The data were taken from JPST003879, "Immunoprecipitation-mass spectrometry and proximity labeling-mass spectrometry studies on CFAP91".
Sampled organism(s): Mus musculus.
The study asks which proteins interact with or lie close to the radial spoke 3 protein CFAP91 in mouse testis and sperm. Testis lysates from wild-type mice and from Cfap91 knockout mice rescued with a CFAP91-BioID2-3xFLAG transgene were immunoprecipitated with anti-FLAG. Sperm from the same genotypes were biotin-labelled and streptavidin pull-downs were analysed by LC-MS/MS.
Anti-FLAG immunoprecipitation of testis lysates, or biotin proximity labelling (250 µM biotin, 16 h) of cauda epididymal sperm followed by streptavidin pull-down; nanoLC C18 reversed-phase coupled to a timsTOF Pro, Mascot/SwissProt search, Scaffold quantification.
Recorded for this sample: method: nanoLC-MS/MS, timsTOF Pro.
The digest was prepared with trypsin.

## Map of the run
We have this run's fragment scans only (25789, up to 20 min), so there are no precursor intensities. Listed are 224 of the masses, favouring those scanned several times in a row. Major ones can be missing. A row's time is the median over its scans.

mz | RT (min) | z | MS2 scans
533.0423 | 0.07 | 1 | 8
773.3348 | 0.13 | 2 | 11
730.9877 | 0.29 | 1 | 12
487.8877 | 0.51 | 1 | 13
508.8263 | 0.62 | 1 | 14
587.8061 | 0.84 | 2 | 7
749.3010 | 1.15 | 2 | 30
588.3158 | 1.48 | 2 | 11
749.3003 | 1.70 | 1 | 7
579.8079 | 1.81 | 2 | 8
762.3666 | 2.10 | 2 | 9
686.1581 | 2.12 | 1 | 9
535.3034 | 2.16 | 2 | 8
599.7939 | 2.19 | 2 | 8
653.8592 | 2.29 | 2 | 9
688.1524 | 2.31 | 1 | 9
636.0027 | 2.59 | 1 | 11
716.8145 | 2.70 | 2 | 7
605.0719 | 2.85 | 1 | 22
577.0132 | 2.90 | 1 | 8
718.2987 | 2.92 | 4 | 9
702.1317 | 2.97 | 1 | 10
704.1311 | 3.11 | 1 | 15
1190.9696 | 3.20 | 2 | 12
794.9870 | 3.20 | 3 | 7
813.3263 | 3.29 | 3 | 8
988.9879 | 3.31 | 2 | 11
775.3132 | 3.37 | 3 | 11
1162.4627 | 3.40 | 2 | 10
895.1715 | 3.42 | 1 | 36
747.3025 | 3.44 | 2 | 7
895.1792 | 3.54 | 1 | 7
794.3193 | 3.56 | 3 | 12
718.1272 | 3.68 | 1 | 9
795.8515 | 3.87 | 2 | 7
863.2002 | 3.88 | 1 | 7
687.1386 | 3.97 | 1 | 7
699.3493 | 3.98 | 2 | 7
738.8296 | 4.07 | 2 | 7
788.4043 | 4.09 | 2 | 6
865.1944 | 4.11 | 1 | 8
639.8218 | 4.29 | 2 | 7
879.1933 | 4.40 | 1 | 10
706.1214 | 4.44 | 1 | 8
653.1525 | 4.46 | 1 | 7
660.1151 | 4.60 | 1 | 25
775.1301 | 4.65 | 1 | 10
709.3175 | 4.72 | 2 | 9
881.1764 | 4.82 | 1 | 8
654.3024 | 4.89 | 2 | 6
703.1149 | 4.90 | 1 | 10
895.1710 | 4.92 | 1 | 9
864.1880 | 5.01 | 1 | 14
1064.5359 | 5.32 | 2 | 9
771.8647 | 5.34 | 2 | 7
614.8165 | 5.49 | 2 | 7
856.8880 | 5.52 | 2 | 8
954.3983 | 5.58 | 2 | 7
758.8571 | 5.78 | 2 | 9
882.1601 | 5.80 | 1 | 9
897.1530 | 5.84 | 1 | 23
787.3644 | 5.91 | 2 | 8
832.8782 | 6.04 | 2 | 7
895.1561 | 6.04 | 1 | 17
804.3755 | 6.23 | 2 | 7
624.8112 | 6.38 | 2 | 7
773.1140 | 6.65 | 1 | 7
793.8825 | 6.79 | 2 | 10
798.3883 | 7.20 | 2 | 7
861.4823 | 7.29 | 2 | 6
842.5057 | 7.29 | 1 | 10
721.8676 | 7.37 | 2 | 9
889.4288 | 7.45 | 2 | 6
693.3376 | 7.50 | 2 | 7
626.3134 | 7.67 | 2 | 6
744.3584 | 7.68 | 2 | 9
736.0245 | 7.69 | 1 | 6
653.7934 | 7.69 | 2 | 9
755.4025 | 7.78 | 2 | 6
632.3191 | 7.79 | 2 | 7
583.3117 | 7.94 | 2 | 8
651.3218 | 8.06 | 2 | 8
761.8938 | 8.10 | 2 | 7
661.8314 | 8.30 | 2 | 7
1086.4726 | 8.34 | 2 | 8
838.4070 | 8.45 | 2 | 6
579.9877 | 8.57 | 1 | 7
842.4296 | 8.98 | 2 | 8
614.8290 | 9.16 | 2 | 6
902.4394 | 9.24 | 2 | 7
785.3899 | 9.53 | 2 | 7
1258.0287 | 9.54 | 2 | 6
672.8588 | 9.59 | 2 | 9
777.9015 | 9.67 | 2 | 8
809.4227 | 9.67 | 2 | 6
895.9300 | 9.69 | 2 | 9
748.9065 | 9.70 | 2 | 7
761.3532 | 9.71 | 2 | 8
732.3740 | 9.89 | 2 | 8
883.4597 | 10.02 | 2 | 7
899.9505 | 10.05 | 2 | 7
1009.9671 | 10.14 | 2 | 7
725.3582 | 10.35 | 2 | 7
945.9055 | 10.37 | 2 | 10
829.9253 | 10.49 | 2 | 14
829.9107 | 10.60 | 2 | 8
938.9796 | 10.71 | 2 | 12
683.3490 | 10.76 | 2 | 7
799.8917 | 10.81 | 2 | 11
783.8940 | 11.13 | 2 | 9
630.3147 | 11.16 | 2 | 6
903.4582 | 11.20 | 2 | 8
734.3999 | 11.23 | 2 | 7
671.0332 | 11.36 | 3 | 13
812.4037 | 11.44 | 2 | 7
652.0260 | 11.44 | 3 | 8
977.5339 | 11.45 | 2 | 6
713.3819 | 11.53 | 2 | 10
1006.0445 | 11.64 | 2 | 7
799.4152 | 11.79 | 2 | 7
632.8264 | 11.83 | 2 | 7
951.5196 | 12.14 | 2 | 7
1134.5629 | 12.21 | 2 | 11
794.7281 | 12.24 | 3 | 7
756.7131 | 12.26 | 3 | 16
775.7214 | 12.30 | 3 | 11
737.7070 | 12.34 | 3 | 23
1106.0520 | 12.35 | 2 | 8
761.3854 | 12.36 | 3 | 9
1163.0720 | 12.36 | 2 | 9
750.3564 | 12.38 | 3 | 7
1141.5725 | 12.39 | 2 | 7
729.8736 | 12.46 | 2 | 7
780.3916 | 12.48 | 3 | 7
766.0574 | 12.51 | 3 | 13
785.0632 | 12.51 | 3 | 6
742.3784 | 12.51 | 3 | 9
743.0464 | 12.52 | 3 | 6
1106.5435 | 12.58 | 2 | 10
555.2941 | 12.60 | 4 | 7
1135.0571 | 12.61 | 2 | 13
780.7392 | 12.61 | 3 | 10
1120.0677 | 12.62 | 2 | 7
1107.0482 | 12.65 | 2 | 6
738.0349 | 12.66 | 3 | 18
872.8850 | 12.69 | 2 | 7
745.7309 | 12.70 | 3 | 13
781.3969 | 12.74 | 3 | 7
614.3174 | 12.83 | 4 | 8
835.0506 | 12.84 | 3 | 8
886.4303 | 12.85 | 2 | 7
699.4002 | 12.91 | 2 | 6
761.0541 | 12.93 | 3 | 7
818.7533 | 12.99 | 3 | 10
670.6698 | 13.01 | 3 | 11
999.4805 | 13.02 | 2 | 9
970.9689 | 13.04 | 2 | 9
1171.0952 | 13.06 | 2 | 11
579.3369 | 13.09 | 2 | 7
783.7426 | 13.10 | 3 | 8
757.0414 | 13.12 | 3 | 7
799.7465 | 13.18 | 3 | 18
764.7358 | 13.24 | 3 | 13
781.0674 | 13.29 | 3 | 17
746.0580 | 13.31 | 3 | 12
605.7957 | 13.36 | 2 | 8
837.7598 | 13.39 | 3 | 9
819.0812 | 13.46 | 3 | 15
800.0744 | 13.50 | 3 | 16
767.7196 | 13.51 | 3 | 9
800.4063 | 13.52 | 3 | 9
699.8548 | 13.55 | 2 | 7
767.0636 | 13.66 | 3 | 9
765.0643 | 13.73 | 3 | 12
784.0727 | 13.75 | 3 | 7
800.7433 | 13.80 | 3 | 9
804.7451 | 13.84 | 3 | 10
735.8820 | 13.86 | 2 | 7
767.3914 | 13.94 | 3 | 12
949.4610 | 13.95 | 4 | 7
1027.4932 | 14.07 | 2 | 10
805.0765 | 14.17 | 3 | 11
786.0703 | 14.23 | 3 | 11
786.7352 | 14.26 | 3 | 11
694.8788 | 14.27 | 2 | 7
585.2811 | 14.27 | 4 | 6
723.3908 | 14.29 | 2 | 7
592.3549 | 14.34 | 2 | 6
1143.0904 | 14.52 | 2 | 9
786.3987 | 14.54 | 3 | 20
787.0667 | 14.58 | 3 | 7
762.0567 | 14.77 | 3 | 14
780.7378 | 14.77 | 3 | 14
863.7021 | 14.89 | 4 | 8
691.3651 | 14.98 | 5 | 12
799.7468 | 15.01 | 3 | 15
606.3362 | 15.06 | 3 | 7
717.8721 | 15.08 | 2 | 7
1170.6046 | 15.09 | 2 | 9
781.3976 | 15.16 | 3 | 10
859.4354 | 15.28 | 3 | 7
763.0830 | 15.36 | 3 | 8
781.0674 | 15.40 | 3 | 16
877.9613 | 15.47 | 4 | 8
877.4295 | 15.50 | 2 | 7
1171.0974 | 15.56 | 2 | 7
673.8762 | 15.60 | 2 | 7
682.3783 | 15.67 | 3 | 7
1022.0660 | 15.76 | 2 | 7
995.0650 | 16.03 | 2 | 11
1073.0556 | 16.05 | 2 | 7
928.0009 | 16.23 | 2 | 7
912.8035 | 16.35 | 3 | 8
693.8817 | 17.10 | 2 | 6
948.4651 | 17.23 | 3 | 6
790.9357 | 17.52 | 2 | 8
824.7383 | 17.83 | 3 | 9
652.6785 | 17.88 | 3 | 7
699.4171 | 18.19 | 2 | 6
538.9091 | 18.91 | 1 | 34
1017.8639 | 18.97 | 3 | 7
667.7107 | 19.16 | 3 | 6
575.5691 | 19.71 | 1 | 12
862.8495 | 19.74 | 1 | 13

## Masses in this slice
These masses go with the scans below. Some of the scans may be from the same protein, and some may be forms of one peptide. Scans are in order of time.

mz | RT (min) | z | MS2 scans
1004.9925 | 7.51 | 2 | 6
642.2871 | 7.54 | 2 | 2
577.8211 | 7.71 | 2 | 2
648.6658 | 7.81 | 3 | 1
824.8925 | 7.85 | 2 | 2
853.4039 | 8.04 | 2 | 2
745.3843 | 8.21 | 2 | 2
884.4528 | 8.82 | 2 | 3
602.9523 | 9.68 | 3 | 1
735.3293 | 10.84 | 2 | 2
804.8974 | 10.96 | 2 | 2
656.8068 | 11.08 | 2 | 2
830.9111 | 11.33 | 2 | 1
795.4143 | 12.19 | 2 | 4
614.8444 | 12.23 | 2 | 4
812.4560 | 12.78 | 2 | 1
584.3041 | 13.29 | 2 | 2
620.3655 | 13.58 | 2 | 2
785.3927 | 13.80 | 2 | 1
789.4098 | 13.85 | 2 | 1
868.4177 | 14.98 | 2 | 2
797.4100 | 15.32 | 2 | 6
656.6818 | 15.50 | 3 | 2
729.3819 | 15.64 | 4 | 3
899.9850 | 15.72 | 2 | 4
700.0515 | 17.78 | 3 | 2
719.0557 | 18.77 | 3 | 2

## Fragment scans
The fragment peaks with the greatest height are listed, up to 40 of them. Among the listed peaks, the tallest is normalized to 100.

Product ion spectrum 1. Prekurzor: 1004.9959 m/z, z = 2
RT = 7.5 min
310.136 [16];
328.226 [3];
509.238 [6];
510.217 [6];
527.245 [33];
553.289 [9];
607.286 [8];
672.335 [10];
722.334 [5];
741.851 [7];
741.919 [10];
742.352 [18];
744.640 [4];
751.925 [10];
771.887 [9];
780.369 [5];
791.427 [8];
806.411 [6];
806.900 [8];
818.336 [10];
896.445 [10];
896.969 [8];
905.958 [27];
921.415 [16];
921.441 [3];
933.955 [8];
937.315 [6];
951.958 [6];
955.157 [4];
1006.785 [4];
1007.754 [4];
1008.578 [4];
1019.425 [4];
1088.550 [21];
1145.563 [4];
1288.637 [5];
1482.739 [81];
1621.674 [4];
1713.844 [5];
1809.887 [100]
Interpreted peaks:
791.427	y9
1088.550	y12
1288.637	y14
1482.739	y16
806.411	y17^2+
1809.887	y19
527.245	b5
921.441	b9
896.445	y19-H2O^2+
509.238	b5-H2O
Candidate peptides: {"[Carbamidomethyl]-AAPTEPPEAPEATAAGGVTSK": 0.35}

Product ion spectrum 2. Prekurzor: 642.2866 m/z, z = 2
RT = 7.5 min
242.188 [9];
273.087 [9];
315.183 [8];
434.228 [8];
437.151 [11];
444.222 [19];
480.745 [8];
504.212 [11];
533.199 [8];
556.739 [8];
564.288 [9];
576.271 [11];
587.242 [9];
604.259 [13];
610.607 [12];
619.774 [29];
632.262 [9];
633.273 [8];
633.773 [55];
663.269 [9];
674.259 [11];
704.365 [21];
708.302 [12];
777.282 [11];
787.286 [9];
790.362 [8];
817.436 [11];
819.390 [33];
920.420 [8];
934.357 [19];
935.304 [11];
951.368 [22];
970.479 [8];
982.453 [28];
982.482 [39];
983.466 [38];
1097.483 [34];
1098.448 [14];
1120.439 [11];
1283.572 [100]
Interpreted peaks:
576.271	y4
704.365	y5
819.390	y6
982.453	y7
1097.483	y8
951.368	b7
444.222	y3-H2O
633.273	precursor-H2O^2+
633.773	precursor-NH3^2+
Candidate peptides: {"WDYDKNEWK": 0.99}

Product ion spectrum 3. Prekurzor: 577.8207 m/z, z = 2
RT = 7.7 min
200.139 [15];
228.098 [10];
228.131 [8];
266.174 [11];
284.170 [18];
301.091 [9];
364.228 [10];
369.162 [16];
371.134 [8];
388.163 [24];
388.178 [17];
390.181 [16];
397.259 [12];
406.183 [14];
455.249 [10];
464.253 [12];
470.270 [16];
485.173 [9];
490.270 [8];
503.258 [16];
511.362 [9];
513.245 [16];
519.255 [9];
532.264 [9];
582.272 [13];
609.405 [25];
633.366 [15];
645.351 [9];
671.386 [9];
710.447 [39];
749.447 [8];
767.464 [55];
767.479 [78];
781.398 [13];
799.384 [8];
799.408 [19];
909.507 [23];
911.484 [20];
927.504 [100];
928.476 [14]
Interpreted peaks:
284.170	y2
397.259	y3
609.405	y5
710.447	y6
767.479	y7
927.504	y8
464.253	y8^2+
228.131	b2
388.163	b3
909.507	y8-H2O
455.249	y8-H2O^2+
200.139	a2
Candidate peptides: {"[Carbamidomethyl]-GLC[Carbamidomethyl]GTVLIHK": 0.65}

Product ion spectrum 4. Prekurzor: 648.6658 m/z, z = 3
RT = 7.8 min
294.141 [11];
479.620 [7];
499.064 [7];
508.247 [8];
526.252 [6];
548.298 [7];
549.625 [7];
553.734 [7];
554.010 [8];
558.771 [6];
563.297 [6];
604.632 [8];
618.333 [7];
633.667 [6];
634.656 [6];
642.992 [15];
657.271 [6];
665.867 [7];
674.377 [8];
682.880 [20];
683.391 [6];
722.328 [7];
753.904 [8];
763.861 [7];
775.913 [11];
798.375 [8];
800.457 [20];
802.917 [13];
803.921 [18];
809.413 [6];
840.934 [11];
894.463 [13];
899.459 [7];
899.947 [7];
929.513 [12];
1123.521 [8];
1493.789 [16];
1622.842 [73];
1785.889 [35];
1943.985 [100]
Interpreted peaks:
800.457	y7
929.513	y8
682.880	y12^2+
1493.789	y13
1622.842	y14
1785.889	y15
508.247	b8^2+
722.328	b12^2+
899.459	b15^2+
674.377	y12-NH3^2+
802.917	y14-H2O^2+
294.141	a2
642.992	precursor-NH3^3+
1943.985	precursor
Candidate peptides: {"[Carbamidomethyl]-TYEEGLKHEANNLQLK": 0.35, "TYEE[Carbamidomethyl]GLKHEANNLQLK": 0.25, "TYEEGLKH[Carbamidomethyl]EANNLQLK": 0.20}
Same sequence; the site is what is uncertain.

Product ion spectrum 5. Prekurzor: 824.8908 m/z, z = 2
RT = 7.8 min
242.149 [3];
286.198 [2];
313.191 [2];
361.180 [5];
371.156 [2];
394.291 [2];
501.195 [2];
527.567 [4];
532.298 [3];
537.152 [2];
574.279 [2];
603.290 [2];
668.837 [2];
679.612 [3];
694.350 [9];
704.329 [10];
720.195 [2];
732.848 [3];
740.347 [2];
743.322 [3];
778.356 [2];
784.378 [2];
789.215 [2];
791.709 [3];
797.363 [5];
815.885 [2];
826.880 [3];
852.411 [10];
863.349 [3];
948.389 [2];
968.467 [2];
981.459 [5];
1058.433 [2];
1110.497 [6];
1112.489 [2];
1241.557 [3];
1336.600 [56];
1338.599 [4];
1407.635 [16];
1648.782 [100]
Interpreted peaks:
361.180	y3
694.350	y6
852.411	y8
981.459	y9
1110.497	y10
1336.600	y12
1407.635	y13
704.329	y13^2+
242.149	b3
313.191	b4
797.363	b8
815.885	precursor-H2O^2+
1648.782	precursor
Candidate peptides: {"LGAAPEEESAYVAGER": 0.90}

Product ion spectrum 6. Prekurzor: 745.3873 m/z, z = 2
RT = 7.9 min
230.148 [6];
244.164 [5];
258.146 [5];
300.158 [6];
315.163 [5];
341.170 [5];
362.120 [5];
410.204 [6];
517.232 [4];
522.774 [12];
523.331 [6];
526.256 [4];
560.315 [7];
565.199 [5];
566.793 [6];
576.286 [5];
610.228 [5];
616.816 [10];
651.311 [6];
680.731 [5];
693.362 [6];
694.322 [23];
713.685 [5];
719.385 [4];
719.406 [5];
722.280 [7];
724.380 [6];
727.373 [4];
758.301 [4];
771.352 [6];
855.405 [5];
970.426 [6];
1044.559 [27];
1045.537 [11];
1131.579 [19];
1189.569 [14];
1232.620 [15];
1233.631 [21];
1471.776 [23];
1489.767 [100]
Interpreted peaks: -
Candidate peptides: unassigned

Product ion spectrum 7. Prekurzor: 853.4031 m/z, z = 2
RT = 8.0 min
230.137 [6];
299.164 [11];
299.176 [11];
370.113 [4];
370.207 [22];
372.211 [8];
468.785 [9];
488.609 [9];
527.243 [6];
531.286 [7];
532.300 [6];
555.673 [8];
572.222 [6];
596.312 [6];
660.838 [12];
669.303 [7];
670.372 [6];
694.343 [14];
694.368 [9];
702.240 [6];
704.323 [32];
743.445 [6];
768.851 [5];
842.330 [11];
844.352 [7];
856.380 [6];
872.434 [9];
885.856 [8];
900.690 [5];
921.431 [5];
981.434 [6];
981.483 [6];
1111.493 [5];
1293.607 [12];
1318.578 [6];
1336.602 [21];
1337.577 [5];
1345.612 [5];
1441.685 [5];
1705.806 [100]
Interpreted peaks:
531.286	y5
694.343	y6
981.483	y9
1336.602	y12
704.323	y13^2+
299.176	b3
370.207	b4
596.312	b6
1345.612	b13
1318.578	y12-H2O
1705.806	precursor
572.222	int PEEES
Candidate peptides: {"[Carbamidomethyl]-LGAAPEEESAYVAGER": 0.40}

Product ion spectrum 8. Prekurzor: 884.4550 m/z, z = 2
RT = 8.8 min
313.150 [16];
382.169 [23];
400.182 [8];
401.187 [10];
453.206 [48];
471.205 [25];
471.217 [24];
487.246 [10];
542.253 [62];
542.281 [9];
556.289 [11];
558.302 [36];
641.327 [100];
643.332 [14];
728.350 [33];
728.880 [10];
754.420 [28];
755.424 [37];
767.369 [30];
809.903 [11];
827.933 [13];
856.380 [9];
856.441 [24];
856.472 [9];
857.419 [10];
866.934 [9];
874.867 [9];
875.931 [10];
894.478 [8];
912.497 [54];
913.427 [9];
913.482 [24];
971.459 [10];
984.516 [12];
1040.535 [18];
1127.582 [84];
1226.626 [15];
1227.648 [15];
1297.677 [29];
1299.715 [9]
Interpreted peaks:
558.302	y6
754.420	y8
912.497	y10
1040.535	y12
1127.582	y13
1226.626	y14
1297.677	y15
827.933	y20^2+
313.150	b4
400.182	b5
471.217	b6
542.253	b7
641.327	b8
728.350	b9
913.427	b12
894.478	y10-H2O
382.169	b5-H2O
453.206	b6-H2O
767.369	b10-H2O
875.931	precursor-NH3^2+
Candidate peptides: {"[Acetyl]-AAAGSAAVSGAGTPVAGPTGR": 0.99}

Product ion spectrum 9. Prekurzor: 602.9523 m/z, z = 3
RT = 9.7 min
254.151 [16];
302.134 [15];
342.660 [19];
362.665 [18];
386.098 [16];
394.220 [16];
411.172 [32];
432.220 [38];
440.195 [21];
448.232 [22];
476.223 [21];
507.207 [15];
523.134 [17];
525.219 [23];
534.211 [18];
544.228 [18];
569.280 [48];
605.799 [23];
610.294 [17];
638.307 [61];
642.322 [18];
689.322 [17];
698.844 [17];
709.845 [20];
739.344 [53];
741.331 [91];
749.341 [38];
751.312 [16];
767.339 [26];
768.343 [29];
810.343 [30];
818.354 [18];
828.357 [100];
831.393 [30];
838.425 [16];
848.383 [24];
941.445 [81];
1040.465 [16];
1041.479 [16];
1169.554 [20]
Interpreted peaks:
432.220	y3
569.280	y4
342.660	y5^2+
741.331	y6
828.357	y7
941.445	y8
1169.554	y10
698.844	y12^2+
411.172	b3
525.219	b4
638.307	b5
767.339	b6
810.343	y7-H2O
507.207	b4-H2O
749.341	b6-H2O
Candidate peptides: {"HSWNLEVLSGDHEQR": 0.99}

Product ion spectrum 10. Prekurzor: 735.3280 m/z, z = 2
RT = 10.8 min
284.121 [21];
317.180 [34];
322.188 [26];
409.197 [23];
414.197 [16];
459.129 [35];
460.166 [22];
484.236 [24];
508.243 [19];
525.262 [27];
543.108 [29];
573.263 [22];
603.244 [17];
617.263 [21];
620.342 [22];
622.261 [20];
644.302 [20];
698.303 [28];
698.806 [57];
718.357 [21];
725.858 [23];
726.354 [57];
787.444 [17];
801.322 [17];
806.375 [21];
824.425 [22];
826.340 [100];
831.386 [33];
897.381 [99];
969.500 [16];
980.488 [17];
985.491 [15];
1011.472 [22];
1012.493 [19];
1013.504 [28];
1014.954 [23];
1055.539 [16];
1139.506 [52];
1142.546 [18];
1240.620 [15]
Interpreted peaks:
322.188	y2
508.243	y4
826.340	y7
897.381	y8
1139.506	y10
573.263	b4
644.302	b5
Candidate peptides: {"[Carbamidomethyl]-WSELAGC[Carbamidomethyl]TADFR": 0.35}

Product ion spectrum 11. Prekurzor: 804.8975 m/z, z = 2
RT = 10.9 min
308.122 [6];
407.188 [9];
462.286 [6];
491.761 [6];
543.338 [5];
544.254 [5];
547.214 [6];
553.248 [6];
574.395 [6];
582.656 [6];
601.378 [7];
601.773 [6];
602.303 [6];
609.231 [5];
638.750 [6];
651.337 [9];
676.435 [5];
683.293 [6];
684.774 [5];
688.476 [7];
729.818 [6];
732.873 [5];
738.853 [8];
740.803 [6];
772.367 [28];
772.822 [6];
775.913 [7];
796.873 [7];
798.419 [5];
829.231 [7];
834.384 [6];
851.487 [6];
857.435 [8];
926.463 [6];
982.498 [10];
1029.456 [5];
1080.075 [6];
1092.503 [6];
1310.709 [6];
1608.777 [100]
Interpreted peaks:
772.367	y6
982.498	y8
491.761	y8^2+
651.337	y11^2+
732.873	y12^2+
308.122	b2
407.188	b3
1608.777	precursor
Candidate peptides: {"[Carbamidomethyl]-SYVYGPIPHTFDR": 0.35}

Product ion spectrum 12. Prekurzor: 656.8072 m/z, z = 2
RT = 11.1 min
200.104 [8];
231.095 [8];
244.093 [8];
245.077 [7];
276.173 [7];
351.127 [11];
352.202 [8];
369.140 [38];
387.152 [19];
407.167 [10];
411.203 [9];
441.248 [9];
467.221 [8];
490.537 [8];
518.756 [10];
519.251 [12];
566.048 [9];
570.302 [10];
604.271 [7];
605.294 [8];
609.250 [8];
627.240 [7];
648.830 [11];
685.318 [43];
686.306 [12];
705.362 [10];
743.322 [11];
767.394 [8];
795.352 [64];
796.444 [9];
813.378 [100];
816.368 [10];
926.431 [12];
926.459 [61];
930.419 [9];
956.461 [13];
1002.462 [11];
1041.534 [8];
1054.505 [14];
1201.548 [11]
Interpreted peaks:
441.248	y3
570.302	y4
685.318	y5
813.378	y6
926.459	y7
1054.505	y8
387.152	b3
743.322	b6
276.173	y2-H2O
518.756	y8-H2O^2+
519.251	y8-NH3^2+
369.140	b3-H2O
231.095	a2
244.093	int QD
245.077	int DE
Candidate peptides: {"EEQIQDEFFK": 0.99}

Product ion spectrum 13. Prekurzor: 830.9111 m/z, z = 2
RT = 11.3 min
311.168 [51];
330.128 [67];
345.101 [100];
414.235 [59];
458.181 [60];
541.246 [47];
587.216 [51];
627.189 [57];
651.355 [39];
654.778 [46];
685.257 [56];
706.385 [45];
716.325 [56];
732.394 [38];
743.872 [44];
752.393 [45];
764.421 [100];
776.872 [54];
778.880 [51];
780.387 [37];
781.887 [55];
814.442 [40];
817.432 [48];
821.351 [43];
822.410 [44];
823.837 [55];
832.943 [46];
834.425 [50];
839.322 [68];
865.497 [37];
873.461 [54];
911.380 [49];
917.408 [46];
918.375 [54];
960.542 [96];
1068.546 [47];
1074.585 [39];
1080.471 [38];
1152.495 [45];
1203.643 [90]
Interpreted peaks:
764.421	y7
960.542	y9
1074.585	y10
1203.643	y11
345.101	b3
458.181	b4
587.216	b5
311.168	int NPV
Candidate peptides: {"[Carbamidomethyl]-DGDLENPVLYNGAVK": 0.40}

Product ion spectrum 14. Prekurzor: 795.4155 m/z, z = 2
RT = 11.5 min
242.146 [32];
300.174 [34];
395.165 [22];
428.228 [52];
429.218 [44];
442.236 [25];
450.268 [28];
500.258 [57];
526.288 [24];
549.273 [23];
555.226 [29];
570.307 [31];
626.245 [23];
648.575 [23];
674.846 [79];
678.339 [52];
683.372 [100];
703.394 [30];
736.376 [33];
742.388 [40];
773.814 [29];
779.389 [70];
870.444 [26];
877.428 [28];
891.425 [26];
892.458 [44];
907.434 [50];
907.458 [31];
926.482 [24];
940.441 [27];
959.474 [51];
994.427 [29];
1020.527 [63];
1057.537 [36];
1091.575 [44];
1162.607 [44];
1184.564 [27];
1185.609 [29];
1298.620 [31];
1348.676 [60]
Interpreted peaks:
678.339	y7
779.389	y8
907.458	y9
1020.527	y10
1091.575	y11
1162.607	y12
1348.676	y13
674.846	y13^2+
242.146	b2
428.228	b3
570.307	b5
Candidate peptides: {"[Carbamidomethyl]-AIWAALQTQASSSAK": 0.70}

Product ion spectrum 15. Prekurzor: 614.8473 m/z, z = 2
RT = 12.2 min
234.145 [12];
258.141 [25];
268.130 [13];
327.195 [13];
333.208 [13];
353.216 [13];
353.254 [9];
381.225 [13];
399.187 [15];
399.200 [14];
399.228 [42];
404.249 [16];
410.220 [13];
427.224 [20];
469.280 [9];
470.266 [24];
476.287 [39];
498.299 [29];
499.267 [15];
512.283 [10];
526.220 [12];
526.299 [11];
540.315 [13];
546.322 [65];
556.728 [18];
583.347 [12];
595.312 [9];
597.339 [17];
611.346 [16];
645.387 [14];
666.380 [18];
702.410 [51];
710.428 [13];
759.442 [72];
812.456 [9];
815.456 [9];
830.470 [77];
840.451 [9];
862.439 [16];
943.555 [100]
Interpreted peaks:
234.145	y2
333.208	y3
404.249	y4
546.322	y6
645.387	y7
702.410	y8
759.442	y9
830.470	y10
943.555	y11
399.228	b3
470.266	b4
812.456	y10-H2O
268.130	b2-H2O
258.141	a2
Candidate peptides: {"[Carbamidomethyl]-DLLAGGVAAAVSK": 0.65, "D[Carbamidomethyl]LLAGGVAAAVSK": 0.05}
Same sequence; the site is what is uncertain.

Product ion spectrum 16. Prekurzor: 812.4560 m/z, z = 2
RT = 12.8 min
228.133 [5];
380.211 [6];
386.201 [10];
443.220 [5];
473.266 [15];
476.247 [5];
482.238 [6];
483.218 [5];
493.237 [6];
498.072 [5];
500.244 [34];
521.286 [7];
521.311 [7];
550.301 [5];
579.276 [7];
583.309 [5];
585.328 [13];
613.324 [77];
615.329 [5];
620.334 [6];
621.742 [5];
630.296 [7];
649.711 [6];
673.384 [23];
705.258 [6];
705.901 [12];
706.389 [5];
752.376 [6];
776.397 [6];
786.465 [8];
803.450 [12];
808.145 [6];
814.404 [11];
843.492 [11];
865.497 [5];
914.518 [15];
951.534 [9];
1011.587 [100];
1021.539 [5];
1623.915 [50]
Interpreted peaks:
473.266	y5
673.384	y7
786.465	y8
843.492	y9
914.518	y10
1011.587	y11
228.133	b2
386.201	b4
500.244	b5
613.324	b6
951.534	b10
482.238	b5-H2O
483.218	b5-NH3
1021.539	b11-NH3
585.328	a6
803.450	precursor-H2O^2+
Candidate peptides: {"[Carbamidomethyl]-LGASNLPAGISLPASAK": 0.70}

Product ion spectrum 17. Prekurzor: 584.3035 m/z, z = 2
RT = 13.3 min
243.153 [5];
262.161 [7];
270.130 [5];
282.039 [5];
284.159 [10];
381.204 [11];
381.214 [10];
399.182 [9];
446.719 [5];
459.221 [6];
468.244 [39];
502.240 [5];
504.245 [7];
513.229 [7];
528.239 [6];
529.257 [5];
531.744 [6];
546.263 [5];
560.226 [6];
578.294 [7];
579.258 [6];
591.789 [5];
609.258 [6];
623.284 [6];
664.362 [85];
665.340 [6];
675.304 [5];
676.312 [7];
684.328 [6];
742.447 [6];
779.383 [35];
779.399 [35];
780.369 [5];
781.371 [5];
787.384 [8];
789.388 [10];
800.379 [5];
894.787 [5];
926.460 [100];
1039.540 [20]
Interpreted peaks:
381.214	y3
468.244	y4
284.159	y5^2+
664.362	y6
779.399	y7
926.460	y8
1039.540	y9
504.245	b4
787.384	b7
459.221	int FDPV
Candidate peptides: {"[Carbamidomethyl]-ALFDPVSFSK": 0.90}

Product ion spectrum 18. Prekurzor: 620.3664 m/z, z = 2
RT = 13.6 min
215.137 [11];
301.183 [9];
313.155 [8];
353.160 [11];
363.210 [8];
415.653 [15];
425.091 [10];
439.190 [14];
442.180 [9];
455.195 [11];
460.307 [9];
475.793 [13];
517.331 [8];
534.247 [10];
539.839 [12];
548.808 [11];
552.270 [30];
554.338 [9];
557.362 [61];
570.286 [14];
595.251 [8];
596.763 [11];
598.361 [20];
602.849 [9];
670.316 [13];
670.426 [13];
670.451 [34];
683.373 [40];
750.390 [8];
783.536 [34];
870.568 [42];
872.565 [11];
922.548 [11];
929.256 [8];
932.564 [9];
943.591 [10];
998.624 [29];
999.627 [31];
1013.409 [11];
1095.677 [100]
Interpreted peaks:
460.307	y4
557.362	y5
670.451	y6
783.536	y7
870.568	y8
998.624	y10
1095.677	y11
570.286	b6
683.373	b7
439.190	b5-H2O
552.270	b6-H2O
215.137	int LT
999.627	y10 isotope
Candidate peptides: {"[Carbamidomethyl]-SPGASLLPVLTK": 0.85}

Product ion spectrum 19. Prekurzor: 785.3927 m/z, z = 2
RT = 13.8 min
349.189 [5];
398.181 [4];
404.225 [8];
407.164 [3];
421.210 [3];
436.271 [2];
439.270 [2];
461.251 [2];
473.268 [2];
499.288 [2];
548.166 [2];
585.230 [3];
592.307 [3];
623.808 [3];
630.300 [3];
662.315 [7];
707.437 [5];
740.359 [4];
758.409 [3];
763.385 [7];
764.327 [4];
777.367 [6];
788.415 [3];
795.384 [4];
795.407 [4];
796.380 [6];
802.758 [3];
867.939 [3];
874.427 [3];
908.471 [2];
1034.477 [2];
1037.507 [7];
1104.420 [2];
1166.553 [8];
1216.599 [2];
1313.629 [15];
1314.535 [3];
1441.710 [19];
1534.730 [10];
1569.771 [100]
Interpreted peaks:
795.384	y6
908.471	y7
1037.507	y8
1166.553	y9
1313.629	y10
1441.710	y11
404.225	b3
662.315	b5
777.367	y6-H2O
1569.771	precursor
Candidate peptides: {"[Carbamidomethyl]-AKFEELNMDLFR": 0.85}

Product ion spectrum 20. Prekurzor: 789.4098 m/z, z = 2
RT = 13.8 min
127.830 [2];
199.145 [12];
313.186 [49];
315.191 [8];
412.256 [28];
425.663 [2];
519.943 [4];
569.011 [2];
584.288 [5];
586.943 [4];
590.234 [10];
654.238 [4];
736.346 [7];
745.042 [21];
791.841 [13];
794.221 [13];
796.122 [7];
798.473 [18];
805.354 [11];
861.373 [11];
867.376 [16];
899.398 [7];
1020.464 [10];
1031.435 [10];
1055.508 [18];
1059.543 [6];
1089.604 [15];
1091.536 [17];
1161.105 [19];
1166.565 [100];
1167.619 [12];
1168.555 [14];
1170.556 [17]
Interpreted peaks:
736.346	y6
899.398	y7
1166.565	y10
199.145	b2
313.186	b3
412.256	b4
Candidate peptides: {"VVNVPGLYC[Carbamidomethyl]SGWVK": 0.90}

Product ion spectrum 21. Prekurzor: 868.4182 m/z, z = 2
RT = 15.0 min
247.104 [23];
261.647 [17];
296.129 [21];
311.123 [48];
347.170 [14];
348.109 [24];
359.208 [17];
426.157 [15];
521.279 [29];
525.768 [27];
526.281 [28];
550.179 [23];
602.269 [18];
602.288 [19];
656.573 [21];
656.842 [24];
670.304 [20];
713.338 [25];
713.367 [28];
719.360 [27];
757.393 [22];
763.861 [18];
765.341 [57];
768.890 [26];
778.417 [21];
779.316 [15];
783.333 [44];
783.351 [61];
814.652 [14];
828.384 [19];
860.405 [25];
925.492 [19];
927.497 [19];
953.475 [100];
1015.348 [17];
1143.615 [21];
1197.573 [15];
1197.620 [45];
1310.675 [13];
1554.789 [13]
Interpreted peaks:
311.123	y2
426.157	y3
783.351	y6
953.475	b8
525.768	b9^2+
1197.620	b10
1310.675	b11
713.367	b12^2+
1554.789	b13
765.341	y6-H2O
768.890	b13-H2O^2+
925.492	a8
521.279	int YPFL
Candidate peptides: {"[Carbamidomethyl]-IISAHPNYPFLDEY": 0.30}

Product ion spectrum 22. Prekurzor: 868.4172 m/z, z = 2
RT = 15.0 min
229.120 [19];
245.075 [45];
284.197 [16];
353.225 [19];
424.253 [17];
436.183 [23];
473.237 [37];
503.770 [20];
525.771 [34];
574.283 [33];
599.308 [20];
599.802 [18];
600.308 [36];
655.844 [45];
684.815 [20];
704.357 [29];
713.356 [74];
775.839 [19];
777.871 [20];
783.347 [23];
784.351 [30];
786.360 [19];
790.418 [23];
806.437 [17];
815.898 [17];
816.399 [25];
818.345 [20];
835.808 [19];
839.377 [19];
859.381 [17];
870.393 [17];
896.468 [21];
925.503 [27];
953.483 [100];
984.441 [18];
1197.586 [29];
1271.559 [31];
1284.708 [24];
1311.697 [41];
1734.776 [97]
Interpreted peaks:
783.347	y6
284.197	b2
790.418	b7
953.483	b8
525.771	b9^2+
1197.586	b10
599.308	b10^2+
655.844	b11^2+
713.356	b12^2+
777.871	b13^2+
353.225	b3-H2O
424.253	b4-H2O
704.357	b12-H2O^2+
473.237	int PFLD
Candidate peptides: {"[Carbamidomethyl]-IISAHPNYPFLDEY": 0.65}

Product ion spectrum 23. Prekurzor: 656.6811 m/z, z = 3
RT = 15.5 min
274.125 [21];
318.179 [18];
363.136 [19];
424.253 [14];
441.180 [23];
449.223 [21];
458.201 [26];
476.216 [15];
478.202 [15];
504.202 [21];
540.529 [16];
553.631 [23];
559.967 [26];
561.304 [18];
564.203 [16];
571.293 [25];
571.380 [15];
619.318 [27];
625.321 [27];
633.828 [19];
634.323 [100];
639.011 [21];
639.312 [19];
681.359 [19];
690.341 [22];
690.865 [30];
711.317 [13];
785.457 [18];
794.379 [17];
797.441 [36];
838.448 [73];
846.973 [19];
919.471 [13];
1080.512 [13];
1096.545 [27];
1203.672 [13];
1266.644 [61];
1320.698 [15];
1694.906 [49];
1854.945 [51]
Interpreted peaks:
838.448	y7
1096.545	y9
1266.644	y11
633.828	y11^2+
797.441	y14^2+
1694.906	y15
1854.945	y16
274.125	b2
476.216	b4
634.323	b11^2+
690.865	b12^2+
681.359	y12-H2O^2+
919.471	y16-NH3^2+
458.201	b4-H2O
571.293	b5-H2O
625.321	b11-H2O^2+
363.136	int C[Carbamidomethyl]TT
Candidate peptides: {"IC[Carbamidomethyl]TTLIGLEEHLNALDR": 0.99}

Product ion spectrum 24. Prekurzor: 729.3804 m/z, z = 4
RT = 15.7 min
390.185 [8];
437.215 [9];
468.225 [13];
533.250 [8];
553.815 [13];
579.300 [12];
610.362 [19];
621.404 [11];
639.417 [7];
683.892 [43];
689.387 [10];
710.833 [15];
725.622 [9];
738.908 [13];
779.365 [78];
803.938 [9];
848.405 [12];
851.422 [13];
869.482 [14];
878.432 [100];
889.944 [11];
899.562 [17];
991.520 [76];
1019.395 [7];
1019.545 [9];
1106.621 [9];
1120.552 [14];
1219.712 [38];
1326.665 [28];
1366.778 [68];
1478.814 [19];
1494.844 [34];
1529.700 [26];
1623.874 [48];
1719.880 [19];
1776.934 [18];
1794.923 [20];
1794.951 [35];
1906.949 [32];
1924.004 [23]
Interpreted peaks:
1106.621	y10
553.815	y10^2+
1219.712	y11
610.362	y11^2+
1366.778	y12
683.892	y12^2+
1494.844	y13
1623.874	y14
869.482	y15^2+
1794.951	y16
1924.004	y17
437.215	b4
779.365	b7
390.185	b7^2+
878.432	b8
991.520	b9
1120.552	b10
710.833	b13^2+
848.405	b15^2+
738.908	y13-H2O^2+
803.938	y14-NH3^2+
1776.934	y16-H2O
1906.949	y17-NH3
533.250	b5-H2O
Candidate peptides: {"LGEHNIN[Deamidated]VLEGNEQFIDAANIIKHPK": 0.65, "LGEHN[Deamidated]INVLEGNEQFIDAANIIKHPK": 0.25}
Same sequence; the site is what is uncertain.

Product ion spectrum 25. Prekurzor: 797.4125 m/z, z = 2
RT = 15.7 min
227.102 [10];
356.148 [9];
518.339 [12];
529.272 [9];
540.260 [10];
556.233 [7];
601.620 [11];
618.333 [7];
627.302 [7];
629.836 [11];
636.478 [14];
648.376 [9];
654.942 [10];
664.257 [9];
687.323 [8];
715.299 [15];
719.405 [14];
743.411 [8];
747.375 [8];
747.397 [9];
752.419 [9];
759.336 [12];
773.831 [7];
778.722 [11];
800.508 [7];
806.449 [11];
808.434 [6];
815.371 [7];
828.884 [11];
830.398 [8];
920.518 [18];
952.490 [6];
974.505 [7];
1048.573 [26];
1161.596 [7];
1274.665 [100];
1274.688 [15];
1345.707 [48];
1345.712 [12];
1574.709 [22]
Interpreted peaks:
648.376	y5
719.405	y6
806.449	y7
1048.573	y9
1274.665	y11
1345.707	y12
356.148	int PEE
627.302	int PEEISA
Candidate peptides: {"TFAPEEISAM[Carbamidomethyl]VLTK": 0.35}

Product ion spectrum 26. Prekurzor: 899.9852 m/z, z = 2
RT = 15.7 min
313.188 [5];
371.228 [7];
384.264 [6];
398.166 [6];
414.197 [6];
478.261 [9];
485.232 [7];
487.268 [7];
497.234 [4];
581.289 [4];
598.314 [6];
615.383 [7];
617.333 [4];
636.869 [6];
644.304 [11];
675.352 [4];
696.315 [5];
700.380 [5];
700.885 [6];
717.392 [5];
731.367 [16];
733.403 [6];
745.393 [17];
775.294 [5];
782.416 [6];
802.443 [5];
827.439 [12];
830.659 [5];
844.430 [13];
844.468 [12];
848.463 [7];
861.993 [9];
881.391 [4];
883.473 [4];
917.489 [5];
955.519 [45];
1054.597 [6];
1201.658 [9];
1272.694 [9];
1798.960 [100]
Interpreted peaks:
615.383	y7
955.519	y11
478.261	y11^2+
1054.597	y12
1201.658	y13
1272.694	y14
700.885	y15^2+
598.314	b6
745.393	b7
844.468	b8
371.228	y4-NH3
581.289	b6-NH3
827.439	b8-NH3
883.473	b9-H2O
717.392	a7
1798.960	precursor
313.188	int LQA
398.166	int PDAGG
414.197	int GDLQ
Candidate peptides: {"IGDLQAFVGPDAGGIAGLK": 0.90}

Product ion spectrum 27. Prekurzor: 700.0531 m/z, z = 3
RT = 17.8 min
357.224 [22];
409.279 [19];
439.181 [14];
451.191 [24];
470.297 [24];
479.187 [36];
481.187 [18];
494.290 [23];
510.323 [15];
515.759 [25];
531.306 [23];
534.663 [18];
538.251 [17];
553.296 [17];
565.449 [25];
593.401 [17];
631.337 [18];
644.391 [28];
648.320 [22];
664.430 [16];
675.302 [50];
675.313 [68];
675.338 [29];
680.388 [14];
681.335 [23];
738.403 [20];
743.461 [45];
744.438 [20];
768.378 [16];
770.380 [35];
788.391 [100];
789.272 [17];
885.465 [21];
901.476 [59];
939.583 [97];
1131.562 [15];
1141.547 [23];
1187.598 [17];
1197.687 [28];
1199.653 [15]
Interpreted peaks:
531.306	y5
644.391	y6
743.461	y7
939.583	y9
470.297	y9^2+
1197.687	y11
479.187	b4
675.313	b6
788.391	b7
901.476	b8
515.759	b9^2+
770.380	b7-H2O
1141.547	b10-H2O
451.191	a4
409.279	int PVVL
439.181	int PDEP
538.251	int PDEPV
593.401	int PVVLAL
Candidate peptides: {"HPDEPVLLEEPVVLALAEK": 0.99}

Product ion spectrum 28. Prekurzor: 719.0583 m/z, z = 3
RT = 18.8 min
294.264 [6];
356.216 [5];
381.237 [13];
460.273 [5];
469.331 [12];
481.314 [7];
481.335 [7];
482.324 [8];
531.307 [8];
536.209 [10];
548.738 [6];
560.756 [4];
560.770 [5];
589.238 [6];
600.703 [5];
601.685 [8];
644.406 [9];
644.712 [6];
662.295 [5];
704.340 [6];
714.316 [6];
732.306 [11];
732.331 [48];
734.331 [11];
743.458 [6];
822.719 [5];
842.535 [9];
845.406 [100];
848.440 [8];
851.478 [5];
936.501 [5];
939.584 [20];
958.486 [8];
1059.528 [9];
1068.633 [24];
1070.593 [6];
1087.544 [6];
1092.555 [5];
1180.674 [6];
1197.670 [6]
Compared with scan 27, the neutral mass is about 57.02 Da heavier. Shared peaks include scan 27's y5, y6, y7, y9 and y11. Moved by the same mass: that scan's b4 to 536.209, b6 to 732.331, b7 to 845.406, b8 to 958.486.
Interpreted peaks:
460.273	y4
531.307	y5
644.406	y6
743.458	y7
842.535	y8
939.584	y9
1068.633	y10
1197.670	y11
536.209	b4
732.331	b6
845.406	b7
958.486	b8
1087.544	b9
848.440	b15^2+
714.316	b6-H2O
356.216	int LLE
Candidate peptides: {"[Carbamidomethyl]-HPDEPVLLEEPVVLALAEK": 0.65, "H[Carbamidomethyl]PDEPVLLEEPVVLALAEK": 0.05}
Same sequence; the site is what is uncertain.

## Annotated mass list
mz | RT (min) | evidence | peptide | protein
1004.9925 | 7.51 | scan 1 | [Carbamidomethyl]-AAPTEPPEAPEATAAGGVTSK (only a guess) | Tkfc, if the peptide is right
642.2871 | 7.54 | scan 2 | WDYDKNEWK | Cox4i1
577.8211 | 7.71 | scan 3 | [Carbamidomethyl]-GLC[Carbamidomethyl]GTVLIHK (uncertain) | Tkfc, if the peptide is right
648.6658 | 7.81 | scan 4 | [Carbamidomethyl]-TYEEGLKHEANNLQLK (only a guess) | Stip1, if the peptide is right
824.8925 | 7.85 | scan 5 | LGAAPEEESAYVAGER | Nsfl1c
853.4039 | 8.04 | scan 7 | [Carbamidomethyl]-LGAAPEEESAYVAGER (only a guess) | Nsfl1c, if the peptide is right
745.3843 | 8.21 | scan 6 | unassigned | -
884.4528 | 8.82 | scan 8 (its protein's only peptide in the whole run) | [Acetyl]-AAAGSAAVSGAGTPVAGPTGR | Snapin (rests on one peptide)
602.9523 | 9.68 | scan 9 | HSWNLEVLSGDHEQR | Larp7
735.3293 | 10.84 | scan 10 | [Carbamidomethyl]-WSELAGC[Carbamidomethyl]TADFR (only a guess) | Lman2, if the peptide is right
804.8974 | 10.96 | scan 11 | [Carbamidomethyl]-SYVYGPIPHTFDR (only a guess) | Cox4i1, if the peptide is right
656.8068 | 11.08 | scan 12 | EEQIQDEFFK | Armt1
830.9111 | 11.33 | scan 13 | [Carbamidomethyl]-DGDLENPVLYNGAVK (only a guess) | Erp29, if the peptide is right
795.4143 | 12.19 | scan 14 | [Carbamidomethyl]-AIWAALQTQASSSAK (uncertain) | Uggt1, if the peptide is right
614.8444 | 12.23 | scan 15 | [Carbamidomethyl]-DLLAGGVAAAVSK (uncertain) | Slc25a31, if the peptide is right
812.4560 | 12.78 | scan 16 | [Carbamidomethyl]-LGASNLPAGISLPASAK (uncertain) | Slc3a2, if the peptide is right
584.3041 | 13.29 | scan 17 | [Carbamidomethyl]-ALFDPVSFSK | Slc25a31
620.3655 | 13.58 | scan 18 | [Carbamidomethyl]-SPGASLLPVLTK | Tkfc
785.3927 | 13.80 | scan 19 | [Carbamidomethyl]-AKFEELNMDLFR | Hspa5
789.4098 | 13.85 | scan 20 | VVNVPGLYC[Carbamidomethyl]SGWVK | Fdxr
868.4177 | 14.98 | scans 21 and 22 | [Carbamidomethyl]-IISAHPNYPFLDEY (uncertain) | Akr1cl, if the peptide is right
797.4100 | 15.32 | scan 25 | TFAPEEISAM[Carbamidomethyl]VLTK (only a guess) | Hspa5, if the peptide is right
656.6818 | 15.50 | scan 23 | IC[Carbamidomethyl]TTLIGLEEHLNALDR | Tkfc
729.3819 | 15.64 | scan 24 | LGEHNIN[Deamidated]VLEGNEQFIDAANIIKHPK (site uncertain) | Try10
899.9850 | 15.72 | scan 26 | IGDLQAFVGPDAGGIAGLK | a variant or close relative of Slc3a2
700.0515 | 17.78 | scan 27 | HPDEPVLLEEPVVLALAEK | Akr1a1
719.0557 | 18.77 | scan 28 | [Carbamidomethyl]-HPDEPVLLEEPVVLALAEK (uncertain) | Akr1a1, if the peptide is right

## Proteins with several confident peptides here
- Scans 18 and 23: 2 peptides of Triokinase/FMN cyclase (Tkfc, Q8VC30). These scans cover residues 381-397 and 511-522 of its 578 residues. Scans 1 and 3 may belong here too.